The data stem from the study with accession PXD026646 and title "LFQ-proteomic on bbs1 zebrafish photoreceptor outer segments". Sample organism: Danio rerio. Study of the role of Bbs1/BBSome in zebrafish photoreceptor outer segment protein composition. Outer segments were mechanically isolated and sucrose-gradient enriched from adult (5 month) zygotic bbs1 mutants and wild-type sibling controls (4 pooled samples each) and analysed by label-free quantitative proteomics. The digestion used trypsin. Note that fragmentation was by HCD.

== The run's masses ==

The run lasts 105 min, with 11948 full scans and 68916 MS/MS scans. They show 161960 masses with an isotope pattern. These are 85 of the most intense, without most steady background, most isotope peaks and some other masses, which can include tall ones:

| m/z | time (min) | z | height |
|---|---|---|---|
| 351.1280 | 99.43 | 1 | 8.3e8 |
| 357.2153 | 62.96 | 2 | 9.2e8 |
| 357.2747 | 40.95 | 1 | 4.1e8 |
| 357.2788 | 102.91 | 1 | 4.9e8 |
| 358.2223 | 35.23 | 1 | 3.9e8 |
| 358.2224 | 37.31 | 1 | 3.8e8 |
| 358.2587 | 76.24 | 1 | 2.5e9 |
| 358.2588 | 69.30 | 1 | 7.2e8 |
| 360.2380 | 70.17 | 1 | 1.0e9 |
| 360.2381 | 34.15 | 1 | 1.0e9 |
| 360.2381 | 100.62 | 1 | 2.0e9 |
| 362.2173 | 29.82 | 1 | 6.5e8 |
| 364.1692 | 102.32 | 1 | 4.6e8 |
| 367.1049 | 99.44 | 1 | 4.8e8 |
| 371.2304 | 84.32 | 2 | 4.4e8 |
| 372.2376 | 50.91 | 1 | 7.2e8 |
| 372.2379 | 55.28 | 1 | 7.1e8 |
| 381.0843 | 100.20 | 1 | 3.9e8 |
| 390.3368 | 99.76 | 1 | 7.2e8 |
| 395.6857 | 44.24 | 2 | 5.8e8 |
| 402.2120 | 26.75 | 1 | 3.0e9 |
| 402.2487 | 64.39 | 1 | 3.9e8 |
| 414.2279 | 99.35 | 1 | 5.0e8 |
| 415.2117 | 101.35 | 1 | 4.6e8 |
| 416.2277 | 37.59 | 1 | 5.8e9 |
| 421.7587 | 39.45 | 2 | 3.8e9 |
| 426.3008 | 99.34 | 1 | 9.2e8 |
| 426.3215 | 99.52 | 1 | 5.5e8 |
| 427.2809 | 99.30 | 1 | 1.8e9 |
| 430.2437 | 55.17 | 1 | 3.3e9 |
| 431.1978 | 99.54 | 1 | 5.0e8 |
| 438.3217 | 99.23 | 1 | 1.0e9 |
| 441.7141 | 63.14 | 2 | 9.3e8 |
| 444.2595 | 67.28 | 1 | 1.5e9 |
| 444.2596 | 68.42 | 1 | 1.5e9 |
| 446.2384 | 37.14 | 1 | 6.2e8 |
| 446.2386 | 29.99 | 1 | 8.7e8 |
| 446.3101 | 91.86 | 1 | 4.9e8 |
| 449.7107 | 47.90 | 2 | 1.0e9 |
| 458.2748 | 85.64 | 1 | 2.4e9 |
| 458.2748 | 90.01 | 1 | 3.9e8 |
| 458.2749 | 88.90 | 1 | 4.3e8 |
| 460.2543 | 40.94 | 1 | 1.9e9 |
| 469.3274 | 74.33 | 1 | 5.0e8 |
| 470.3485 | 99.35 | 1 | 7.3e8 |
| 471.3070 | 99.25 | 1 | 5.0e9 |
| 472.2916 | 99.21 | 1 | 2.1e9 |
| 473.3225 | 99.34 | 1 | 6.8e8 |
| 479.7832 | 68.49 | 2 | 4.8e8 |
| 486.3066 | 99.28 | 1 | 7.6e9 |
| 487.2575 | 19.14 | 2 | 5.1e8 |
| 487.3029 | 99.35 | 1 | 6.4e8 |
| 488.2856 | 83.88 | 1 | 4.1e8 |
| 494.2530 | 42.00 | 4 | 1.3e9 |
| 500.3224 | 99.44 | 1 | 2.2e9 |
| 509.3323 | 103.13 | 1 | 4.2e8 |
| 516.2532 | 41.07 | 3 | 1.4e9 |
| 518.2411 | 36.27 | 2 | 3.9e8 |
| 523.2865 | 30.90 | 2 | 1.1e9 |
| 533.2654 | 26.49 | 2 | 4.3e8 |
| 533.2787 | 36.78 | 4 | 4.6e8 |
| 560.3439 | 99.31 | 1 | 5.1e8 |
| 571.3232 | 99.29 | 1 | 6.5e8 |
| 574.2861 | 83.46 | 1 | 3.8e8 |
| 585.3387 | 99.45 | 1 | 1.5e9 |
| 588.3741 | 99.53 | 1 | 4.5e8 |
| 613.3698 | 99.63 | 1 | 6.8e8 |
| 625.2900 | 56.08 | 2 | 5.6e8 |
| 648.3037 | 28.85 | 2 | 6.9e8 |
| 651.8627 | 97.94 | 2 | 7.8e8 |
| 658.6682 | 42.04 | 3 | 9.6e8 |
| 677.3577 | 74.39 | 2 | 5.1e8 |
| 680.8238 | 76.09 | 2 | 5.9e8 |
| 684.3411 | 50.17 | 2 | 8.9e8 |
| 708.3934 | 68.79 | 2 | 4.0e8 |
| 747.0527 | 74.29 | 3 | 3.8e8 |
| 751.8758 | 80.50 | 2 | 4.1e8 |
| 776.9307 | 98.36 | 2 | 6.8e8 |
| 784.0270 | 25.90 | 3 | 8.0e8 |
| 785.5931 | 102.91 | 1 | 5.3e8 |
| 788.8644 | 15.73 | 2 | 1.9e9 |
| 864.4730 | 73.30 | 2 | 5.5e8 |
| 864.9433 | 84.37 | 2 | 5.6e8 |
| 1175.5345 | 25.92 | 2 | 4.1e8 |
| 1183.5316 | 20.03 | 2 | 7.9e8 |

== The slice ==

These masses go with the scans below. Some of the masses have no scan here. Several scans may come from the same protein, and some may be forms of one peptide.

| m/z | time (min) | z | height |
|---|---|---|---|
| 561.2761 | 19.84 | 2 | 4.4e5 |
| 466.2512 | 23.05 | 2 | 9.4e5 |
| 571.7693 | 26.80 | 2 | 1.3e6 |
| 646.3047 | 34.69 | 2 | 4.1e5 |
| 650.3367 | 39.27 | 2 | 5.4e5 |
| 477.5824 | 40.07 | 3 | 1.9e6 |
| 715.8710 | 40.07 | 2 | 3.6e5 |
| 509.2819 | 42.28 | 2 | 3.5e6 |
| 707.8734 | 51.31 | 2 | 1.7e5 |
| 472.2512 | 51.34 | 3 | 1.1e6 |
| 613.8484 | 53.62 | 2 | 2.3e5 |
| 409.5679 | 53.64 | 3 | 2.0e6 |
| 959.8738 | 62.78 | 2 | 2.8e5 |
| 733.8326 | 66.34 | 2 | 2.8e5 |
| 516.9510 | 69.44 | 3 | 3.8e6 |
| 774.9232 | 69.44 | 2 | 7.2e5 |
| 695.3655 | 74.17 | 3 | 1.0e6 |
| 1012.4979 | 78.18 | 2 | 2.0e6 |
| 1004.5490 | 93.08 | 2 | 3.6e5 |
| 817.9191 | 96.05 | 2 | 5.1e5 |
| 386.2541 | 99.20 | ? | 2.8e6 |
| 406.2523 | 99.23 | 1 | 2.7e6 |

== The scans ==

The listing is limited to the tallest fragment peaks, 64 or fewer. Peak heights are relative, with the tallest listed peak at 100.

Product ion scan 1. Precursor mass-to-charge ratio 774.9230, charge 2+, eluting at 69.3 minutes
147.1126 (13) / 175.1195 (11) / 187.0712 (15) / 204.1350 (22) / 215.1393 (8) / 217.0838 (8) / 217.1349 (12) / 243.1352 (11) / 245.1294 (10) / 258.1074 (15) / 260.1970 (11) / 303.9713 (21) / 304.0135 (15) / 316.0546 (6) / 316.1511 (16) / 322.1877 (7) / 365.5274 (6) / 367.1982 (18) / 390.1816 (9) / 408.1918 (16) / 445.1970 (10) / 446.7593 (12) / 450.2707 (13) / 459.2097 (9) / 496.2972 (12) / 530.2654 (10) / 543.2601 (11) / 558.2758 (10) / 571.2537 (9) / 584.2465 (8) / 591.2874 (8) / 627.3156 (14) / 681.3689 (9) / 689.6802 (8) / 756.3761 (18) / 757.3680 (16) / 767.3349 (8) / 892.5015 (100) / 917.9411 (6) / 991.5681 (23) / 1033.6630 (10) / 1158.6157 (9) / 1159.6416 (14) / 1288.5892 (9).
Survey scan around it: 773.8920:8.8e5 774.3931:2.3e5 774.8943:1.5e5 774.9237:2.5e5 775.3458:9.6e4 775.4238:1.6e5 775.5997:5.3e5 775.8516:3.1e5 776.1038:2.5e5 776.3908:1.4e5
Annotation: 892.5015 y8, 991.5681 y9, 316.1511 int SEV, 496.2972 y4, 446.7593 y8++, 243.1352 b2, 175.1195 y1, 445.1970 int ESEV, 558.2758 b5, 459.2097 b4, 215.1393 a2, 322.1877 int HAL
Shortlist:
* LESEVVPALDHALR, probability 0.90
From: Prominin 1 b isoform X8 (prom1b, A0A8M2BI60)

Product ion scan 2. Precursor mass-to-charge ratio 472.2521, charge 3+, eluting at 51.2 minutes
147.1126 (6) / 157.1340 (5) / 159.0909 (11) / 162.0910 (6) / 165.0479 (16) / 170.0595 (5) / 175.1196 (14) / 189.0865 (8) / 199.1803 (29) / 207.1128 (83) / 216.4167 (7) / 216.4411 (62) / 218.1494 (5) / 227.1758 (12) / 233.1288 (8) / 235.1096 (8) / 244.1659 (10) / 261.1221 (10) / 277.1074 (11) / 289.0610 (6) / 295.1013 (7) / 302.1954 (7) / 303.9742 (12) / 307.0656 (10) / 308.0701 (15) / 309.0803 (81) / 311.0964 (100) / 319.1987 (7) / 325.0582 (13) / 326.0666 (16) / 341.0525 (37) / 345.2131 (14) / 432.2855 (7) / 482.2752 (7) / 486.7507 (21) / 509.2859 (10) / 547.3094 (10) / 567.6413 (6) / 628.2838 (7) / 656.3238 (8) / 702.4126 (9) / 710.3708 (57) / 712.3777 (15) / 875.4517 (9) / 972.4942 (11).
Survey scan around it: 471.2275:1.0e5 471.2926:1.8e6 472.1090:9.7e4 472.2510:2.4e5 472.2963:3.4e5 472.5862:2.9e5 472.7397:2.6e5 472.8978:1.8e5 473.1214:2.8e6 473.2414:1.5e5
Annotation: 199.1803 a2, 486.7507 y8++, 712.3777 y6, 345.2131 y3, 227.1758 b2, 972.4942 y8, 875.4517 y7, 233.1288 y4-NH3++, 482.2752 y4, 147.1126 y1
Shortlist:
* IIDTPYMVHPTK, probability 0.99
From: Prominin 1 b isoform X8 (prom1b, A0A8M2BI60)

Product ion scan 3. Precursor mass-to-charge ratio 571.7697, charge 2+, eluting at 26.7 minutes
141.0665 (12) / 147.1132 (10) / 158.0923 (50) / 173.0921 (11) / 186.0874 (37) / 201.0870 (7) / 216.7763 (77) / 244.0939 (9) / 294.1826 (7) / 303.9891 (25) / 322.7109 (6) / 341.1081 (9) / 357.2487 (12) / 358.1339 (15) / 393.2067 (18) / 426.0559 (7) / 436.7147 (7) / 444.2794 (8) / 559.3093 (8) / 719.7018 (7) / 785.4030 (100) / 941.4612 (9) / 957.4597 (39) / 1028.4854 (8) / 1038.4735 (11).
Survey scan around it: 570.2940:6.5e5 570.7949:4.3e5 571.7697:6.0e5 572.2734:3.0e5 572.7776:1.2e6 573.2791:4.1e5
Annotation: 785.4030 y7, 158.0923 a2, 957.4597 y9, 186.0874 b2, 393.2067 y7++, 358.1339 b4, 357.2487 y3, 147.1132 y1, 244.0939 int AGD, 341.1081 b4-NH3, 559.3093 y5, 1028.4854 y10, 444.2794 y4
Shortlist:
* NAGDPEDSPIK, probability 0.99
From: Olfactory marker protein a (ompa, Q4QRD6)

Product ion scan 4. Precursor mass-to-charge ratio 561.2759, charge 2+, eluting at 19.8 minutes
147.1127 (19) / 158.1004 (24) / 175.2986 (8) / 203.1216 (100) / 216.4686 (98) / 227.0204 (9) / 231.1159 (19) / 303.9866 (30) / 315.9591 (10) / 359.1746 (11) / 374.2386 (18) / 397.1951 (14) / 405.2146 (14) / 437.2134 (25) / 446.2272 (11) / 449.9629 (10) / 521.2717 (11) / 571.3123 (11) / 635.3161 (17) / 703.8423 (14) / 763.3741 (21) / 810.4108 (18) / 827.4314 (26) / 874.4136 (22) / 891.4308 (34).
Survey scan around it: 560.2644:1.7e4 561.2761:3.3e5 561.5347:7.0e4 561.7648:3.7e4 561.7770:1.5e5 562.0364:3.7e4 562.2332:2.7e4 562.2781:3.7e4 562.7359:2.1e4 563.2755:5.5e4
Annotation: 203.1216 a2, 891.4308 y8, 827.4314 y8-CH4SO, 874.4136 y8-NH3, 763.3741 y7, 147.1127 y1, 231.1159 b2, 374.2386 y4, 635.3161 y6, 521.2717 y5, 359.1746 b3
Shortlist:
* MVQQNM(ox)GGIK, probability 0.99
From: Prominin 1 b isoform X8 (prom1b, A0A8M2BI60)

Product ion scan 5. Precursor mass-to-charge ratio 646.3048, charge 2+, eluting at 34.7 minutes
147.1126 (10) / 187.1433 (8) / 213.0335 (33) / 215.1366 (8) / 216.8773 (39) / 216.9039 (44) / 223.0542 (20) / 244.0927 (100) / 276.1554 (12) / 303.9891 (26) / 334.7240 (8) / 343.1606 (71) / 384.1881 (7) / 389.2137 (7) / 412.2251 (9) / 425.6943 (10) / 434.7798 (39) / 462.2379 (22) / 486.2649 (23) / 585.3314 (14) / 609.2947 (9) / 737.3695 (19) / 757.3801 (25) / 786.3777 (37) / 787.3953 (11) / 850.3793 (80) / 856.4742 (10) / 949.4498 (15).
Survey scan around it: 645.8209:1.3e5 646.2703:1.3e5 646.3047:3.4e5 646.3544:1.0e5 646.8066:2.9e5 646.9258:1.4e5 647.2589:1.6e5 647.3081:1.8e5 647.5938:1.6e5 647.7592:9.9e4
Annotation: 244.0927 b2, 850.3793 y7, 343.1606 b3, 786.3777 y7-CH4SO, 949.4498 y8, 425.6943 y7++, 147.1126 y1
Shortlist:
* DQVVPMEQAM(ox)K, probability 0.40
* DQVVPM(ox)EQAMK, probability 0.30
* something unlisted, probability 0.30
From: Prominin 1 b isoform X8 (prom1b, A0A8M2BI60), if the peptide is right

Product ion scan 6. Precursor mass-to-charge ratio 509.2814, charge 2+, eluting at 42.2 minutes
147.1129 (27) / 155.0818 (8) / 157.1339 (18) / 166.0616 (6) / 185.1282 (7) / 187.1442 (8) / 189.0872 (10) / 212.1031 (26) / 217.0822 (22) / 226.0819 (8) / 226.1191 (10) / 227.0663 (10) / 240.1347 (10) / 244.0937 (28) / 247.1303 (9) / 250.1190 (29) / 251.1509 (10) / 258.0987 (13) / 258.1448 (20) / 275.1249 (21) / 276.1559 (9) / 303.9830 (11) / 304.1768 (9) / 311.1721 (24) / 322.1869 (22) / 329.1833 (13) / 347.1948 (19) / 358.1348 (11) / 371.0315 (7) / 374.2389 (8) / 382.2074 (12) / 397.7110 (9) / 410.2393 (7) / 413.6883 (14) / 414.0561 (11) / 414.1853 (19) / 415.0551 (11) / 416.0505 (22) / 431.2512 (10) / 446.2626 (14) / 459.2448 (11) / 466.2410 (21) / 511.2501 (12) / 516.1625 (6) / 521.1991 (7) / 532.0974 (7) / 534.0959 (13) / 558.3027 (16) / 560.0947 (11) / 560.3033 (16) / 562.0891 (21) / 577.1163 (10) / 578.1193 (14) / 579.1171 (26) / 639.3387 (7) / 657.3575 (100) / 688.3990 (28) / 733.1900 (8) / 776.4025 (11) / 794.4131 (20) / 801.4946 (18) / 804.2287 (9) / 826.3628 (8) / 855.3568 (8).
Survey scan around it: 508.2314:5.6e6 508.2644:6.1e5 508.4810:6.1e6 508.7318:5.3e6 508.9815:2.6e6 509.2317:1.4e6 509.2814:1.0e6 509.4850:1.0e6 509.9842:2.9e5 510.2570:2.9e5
Annotation: 688.3990 y6, 147.1129 y1, 217.0822 b2, 258.1448 y2-NH3, 189.0872 a2, 374.2389 y3
Shortlist:
* TDLSNIVQK, probability 0.90
From: Prominin 1 b isoform X8 (prom1b, A0A8M2BI60)

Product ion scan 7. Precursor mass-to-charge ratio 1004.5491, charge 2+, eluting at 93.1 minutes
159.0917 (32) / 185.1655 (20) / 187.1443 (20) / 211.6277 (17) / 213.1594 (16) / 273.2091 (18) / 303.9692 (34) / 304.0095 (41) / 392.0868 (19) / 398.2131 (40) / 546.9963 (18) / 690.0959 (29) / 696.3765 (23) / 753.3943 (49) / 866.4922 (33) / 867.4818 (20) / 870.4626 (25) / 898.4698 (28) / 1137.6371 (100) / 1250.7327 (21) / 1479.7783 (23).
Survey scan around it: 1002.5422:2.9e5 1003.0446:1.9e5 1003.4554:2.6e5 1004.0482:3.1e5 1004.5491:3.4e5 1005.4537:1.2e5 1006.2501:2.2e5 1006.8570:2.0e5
Annotation: 1137.6371 y11, 753.3943 y7, 398.2131 y3, 866.4922 y8, 870.4626 b8, 1479.7783 y14, 696.3765 y6, 1250.7327 y12, 185.1655 a2, 213.1594 b2
Shortlist:
* VLSDLDNIGTLLGGQIHNK with an M+1 precursor, probability 0.90
From: Prominin 1 b isoform X8 (prom1b, A0A8M2BI60)

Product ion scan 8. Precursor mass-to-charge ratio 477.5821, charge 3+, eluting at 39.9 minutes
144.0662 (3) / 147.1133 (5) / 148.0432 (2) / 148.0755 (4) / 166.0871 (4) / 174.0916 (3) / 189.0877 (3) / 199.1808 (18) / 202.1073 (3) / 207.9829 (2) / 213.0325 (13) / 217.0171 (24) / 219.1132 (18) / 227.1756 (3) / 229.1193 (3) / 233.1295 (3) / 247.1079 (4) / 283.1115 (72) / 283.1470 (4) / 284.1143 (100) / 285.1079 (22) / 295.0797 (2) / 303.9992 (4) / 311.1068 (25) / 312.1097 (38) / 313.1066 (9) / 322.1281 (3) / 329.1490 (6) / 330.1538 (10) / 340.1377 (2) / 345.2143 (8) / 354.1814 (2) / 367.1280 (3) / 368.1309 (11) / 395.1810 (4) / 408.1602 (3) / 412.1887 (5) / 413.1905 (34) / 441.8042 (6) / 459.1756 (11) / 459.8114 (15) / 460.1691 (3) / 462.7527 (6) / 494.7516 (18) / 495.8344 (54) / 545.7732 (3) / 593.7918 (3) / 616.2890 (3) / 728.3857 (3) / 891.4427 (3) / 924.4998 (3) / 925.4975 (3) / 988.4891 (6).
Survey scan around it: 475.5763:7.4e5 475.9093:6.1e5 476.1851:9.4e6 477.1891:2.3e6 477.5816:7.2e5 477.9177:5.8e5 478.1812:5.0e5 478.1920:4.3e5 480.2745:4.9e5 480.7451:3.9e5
Against scan 2, this peptide measures about 15.99 Da heavier. Shared peaks include that scan's b2, y1 and y3. Shifted by that mass, divided by the ion's charge: that scan's y7 to 891.4427, y8 to 988.4891, y8++ to 494.7516.
Annotation: 494.7516 y8++, 199.1808 a2, 345.2143 y3, 462.7527 y8-CH4SO++, 988.4891 y8, 147.1133 y1, 227.1756 b2, 925.4975 y8-CH4SO M+1, 924.4998 y8-CH4SO, 233.1295 y4-NH3++, 891.4427 y7
Shortlist:
* IIDTPYM(ox)VHPTK, probability 0.90
From: Prominin 1 b isoform X8 (prom1b, A0A8M2BI60)

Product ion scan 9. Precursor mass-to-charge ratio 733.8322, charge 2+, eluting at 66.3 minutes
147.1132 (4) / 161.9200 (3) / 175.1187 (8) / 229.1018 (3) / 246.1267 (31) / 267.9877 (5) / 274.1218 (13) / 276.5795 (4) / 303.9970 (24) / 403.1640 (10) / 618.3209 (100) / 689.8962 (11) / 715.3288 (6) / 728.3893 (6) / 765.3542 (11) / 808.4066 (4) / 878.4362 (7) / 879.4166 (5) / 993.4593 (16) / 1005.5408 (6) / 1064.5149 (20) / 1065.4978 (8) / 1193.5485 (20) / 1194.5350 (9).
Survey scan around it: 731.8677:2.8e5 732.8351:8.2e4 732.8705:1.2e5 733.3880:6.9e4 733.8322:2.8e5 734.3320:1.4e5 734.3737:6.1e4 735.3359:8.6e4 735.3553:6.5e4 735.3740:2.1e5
Annotation: 246.1267 a2, 1193.5485 y10, 993.4593 y8, 274.1218 b2, 765.3542 y6, 403.1640 b3, 175.1187 y1, 878.4362 y7
Shortlist:
* C(cam)LEADIQEFGER, probability 0.99
From: Olfactory marker protein a (ompa, Q4QRD6)

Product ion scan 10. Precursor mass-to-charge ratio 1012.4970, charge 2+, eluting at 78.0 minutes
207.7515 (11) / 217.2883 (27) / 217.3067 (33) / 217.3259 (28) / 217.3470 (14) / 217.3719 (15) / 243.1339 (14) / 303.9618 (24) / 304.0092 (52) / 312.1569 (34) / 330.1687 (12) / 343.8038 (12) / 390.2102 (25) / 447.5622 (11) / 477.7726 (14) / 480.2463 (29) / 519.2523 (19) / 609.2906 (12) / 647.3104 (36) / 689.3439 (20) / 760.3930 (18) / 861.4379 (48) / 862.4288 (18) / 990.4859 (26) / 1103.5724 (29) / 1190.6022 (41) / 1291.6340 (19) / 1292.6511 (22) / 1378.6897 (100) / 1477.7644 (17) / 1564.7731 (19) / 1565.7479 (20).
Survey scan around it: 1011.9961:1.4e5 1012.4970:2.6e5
Annotation: 1378.6897 y13, 861.4379 y8, 1190.6022 y11, 647.3104 y6, 312.1569 b3-H2O, 1103.5724 y10, 990.4859 y9, 390.2102 y4, 1291.6340 y12, 1564.7731 y15, 519.2523 y5, 760.3930 y7, 1477.7644 y14, 243.1339 int LE, 330.1687 b3
Shortlist:
* ESLESVSTSLETLQEGTGR with an M+1 precursor, probability 0.99
From: Prominin 1 b isoform X8 (prom1b, A0A8M2BI60)

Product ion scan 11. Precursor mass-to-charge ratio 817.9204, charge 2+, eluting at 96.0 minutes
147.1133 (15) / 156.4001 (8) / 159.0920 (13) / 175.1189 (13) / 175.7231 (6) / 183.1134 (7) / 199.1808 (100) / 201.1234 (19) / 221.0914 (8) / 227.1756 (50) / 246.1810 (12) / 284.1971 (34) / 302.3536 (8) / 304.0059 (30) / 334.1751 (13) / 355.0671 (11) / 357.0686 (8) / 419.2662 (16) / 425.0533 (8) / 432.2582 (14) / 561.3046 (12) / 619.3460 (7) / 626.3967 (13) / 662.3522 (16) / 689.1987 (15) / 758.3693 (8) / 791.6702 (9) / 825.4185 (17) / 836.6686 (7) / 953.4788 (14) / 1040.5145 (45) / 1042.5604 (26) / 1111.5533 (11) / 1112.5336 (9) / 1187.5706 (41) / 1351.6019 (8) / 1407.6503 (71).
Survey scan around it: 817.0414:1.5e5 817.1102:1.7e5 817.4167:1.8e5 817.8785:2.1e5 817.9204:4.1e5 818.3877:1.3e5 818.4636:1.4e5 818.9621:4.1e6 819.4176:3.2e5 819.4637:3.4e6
Annotation: 199.1808 a2, 1407.6503 y11, 227.1756 b2, 1040.5145 y8, 1187.5706 y9, 284.1971 b3, 825.4185 y6, 662.3522 y5, 147.1133 y1, 953.4788 y7, 432.2582 y3, 334.1751 int IGY, 159.0920 immonium W, 246.1810 y2, 561.3046 y4, 221.0914 int GY
Shortlist:
* IIGYFSQYTEWVK with an M+1 precursor, probability 0.99
From: Prominin 1 b isoform X8 (prom1b, A0A8M2BI60)

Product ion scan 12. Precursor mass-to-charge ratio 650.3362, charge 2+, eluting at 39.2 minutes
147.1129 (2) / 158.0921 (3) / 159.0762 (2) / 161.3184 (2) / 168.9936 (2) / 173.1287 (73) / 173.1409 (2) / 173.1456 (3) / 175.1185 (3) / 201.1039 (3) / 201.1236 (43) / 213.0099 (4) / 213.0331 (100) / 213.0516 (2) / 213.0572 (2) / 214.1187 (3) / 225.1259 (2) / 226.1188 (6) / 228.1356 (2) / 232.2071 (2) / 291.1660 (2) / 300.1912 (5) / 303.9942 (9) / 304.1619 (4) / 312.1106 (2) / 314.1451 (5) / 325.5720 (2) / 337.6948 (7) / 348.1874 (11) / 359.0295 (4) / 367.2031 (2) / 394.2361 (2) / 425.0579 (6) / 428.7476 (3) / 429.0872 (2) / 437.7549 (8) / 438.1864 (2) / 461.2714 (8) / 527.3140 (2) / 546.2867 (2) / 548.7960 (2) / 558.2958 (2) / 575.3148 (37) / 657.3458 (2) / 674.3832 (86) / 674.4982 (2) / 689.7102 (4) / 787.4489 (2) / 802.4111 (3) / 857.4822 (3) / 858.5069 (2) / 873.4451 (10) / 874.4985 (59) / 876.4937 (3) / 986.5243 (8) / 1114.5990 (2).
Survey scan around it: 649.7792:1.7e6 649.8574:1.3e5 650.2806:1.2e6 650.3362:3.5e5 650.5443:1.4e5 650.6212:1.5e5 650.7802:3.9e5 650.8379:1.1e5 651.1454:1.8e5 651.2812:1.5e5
Annotation: 873.4451 y7, 986.5243 y8, 314.1451 b3, 304.1619 y2, 158.0921 a2, 802.4111 y6, 175.1185 y1, 548.7960 y9-H2O++, 1114.5990 y9, 546.2867 y4
Shortlist:
* NAQLAQQLEER, probability 0.90
From: Mitochondrial inner membrane protein OXA1L (oxa1l, F1QFT8)

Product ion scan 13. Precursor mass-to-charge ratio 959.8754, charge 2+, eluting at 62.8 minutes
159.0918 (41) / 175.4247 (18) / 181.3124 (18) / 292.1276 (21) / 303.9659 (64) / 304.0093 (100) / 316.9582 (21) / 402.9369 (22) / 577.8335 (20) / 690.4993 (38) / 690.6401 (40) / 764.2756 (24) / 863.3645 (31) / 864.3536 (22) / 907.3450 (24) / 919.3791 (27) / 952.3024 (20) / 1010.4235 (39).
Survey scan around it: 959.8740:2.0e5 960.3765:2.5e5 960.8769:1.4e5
Annotation: 159.0918 immonium W, 1010.4235 b8, 863.3645 b7, 907.3450 b15++, 764.2756 b6, 292.1276 y2
Shortlist:
* RM(ox)DTEDVFDDGSENWS, probability 0.85
* something unlisted, probability 0.15
From: Prominin 1 b isoform X8 (prom1b, A0A8M2BI60)

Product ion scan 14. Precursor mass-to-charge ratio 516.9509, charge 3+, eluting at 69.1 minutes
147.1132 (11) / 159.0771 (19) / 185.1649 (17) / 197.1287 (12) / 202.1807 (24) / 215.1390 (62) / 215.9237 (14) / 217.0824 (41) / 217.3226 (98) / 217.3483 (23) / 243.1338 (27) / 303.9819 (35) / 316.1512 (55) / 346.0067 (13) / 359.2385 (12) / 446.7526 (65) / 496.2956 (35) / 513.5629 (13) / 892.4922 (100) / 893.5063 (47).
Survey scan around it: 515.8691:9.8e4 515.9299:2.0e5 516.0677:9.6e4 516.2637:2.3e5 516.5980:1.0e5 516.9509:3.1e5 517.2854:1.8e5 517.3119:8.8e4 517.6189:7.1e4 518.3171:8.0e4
Same neutral mass as scan 1, in a different charge state and at about the same time. Recurring here: that scan's b2, y4, y8 and y8++.
Annotation: 892.4922 y8, 446.7526 y8++, 215.1390 a2, 316.1512 int SEV, 217.0824 int ES, 496.2956 y4, 243.1338 b2, 197.1287 int VP, 359.2385 y3
Shortlist:
* LESEVVPALDHALR, probability 0.90
From: Prominin 1 b isoform X8 (prom1b, A0A8M2BI60)

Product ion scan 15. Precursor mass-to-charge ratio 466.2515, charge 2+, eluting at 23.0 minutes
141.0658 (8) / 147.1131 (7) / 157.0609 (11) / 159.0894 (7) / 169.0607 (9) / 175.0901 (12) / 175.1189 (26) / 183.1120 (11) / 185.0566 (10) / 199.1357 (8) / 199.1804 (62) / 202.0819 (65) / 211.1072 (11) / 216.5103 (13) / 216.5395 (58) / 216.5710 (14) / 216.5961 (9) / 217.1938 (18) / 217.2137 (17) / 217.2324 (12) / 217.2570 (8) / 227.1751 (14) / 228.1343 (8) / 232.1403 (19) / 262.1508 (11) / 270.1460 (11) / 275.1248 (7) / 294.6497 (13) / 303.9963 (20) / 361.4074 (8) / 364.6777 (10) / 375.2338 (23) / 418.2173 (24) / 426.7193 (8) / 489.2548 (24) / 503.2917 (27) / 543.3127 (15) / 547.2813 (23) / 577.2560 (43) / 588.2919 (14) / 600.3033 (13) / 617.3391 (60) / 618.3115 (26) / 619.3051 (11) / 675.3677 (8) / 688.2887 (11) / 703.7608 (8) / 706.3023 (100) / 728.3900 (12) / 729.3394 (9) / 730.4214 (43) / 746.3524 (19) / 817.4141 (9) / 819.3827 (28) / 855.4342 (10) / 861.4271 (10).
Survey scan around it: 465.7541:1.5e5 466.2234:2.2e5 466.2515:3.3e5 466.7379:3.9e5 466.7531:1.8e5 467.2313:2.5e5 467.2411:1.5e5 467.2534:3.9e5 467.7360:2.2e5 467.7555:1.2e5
Annotation: 202.0819 b2, 617.3391 y5, 730.4214 y6, 503.2917 y4, 175.1189 y1, 375.2338 y3, 600.3033 y5-NH3, 185.0566 b2-NH3
Shortlist:
* SNLNQSIR, probability 0.98
From: Prominin 1 b isoform X8 (prom1b, A0A8M2BI60)

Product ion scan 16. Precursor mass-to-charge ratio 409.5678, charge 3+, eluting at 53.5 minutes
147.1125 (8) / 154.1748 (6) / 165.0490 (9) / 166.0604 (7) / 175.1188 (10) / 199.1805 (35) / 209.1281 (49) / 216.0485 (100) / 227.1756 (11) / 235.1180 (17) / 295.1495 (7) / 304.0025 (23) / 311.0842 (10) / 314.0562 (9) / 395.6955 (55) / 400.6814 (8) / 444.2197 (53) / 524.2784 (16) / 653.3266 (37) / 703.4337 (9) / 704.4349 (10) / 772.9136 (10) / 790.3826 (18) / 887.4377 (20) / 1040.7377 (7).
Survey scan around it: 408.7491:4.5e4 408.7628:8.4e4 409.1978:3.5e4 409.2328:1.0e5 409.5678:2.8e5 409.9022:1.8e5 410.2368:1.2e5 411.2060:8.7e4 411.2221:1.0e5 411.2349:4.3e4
Annotation: 395.6955 y6++, 444.2197 y7++, 653.3266 y5, 199.1805 a2, 887.4377 y7, 790.3826 y6, 235.1180 int PH, 524.2784 y4, 227.1756 b2, 175.1188 y1
Shortlist:
* LLLPHESVYR, probability 0.99
From: Olfactory marker protein a (ompa, Q4QRD6)

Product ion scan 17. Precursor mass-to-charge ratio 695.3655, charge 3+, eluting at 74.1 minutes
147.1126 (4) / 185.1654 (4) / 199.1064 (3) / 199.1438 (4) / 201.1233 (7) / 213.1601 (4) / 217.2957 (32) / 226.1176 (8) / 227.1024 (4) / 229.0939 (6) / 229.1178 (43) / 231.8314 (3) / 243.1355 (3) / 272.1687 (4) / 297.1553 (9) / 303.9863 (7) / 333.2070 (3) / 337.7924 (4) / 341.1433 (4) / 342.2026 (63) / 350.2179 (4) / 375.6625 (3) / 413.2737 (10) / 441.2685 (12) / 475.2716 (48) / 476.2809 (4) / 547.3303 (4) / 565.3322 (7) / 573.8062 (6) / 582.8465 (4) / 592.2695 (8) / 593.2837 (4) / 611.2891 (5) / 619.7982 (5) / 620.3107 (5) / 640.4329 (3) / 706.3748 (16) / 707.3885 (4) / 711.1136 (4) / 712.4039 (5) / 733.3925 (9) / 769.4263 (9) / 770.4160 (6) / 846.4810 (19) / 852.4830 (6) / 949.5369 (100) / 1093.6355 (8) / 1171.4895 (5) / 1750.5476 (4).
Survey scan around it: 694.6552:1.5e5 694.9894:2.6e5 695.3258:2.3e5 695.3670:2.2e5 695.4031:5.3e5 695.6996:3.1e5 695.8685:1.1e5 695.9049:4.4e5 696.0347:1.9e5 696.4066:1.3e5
Annotation: 846.4810 b8, 733.3925 b7, 769.4263 y7, 201.1233 y4-NH3++, 565.3322 y5, 619.7982 y11++, 712.4039 y6, 611.2891 y11-NH3++, 547.3303 y5-H2O, 350.2179 b3, 147.1126 y1, 185.1654 a2, 213.1601 b2
Shortlist:
* IVHPQSALPENEGFFATVK, probability 0.90
From: Mitochondrial inner membrane protein OXA1L (oxa1l, F1QFT8)
Likely also present: VELVPPTPAEIPK, 2+, precursor 695.40. Ions: 229.1178 b2, 342.2026 b3, 441.2685 b4, 852.4830 y8, 949.5369 y9

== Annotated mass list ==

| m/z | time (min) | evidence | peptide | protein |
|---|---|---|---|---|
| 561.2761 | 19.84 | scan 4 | MVQQNM(ox)GGIK | prom1b |
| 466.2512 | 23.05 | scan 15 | SNLNQSIR | prom1b |
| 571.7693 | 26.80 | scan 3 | NAGDPEDSPIK | ompa |
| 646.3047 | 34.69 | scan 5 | DQVVPMEQAM(ox)K (only a guess) | prom1b, if the peptide is right |
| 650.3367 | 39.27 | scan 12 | NAQLAQQLEER | oxa1l |
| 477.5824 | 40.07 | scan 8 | IIDTPYM(ox)VHPTK | prom1b |
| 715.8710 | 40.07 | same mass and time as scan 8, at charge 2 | IIDTPYM(ox)VHPTK | prom1b |
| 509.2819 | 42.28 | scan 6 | TDLSNIVQK | prom1b |
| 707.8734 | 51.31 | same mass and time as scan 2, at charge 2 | IIDTPYMVHPTK | prom1b |
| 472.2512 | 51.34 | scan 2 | IIDTPYMVHPTK | prom1b |
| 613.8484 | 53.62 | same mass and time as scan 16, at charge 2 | LLLPHESVYR | ompa |
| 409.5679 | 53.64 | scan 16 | LLLPHESVYR | ompa |
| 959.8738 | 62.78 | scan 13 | RM(ox)DTEDVFDDGSENWS | prom1b |
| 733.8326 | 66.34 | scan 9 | C(cam)LEADIQEFGER | ompa |
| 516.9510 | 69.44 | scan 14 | LESEVVPALDHALR | prom1b |
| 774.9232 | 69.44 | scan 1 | LESEVVPALDHALR | prom1b |
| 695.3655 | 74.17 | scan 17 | IVHPQSALPENEGFFATVK | oxa1l |
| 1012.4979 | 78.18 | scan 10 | ESLESVSTSLETLQEGTGR with an M+1 precursor | prom1b |
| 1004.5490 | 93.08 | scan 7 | VLSDLDNIGTLLGGQIHNK with an M+1 precursor | prom1b |
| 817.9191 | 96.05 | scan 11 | IIGYFSQYTEWVK with an M+1 precursor | prom1b |
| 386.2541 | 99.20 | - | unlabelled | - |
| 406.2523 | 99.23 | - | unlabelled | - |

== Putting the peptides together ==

- Scans 1, 2, 4, 6, 7, 8, 10, 11, 13, 14 and 15: 9 peptides of Prominin 1 b isoform X8 (prom1b, A0A8M2BI60). These scans cover residues 91-100, 240-272, 290-308, 373-381, 552-563, 725-732, 778-790 and 852-867 of its 867 residues. Scan 5 may belong here too.
- Scans 3, 9 and 16: 3 peptides of Olfactory marker protein a (ompa, Q4QRD6). These scans cover residues 39-48 and 102-124 of its 159 residues.
- Scans 12 and 17: 2 peptides of Mitochondrial inner membrane protein OXA1L (oxa1l, F1QFT8). These scans cover residues 383-401 and 406-416 of its 469 residues.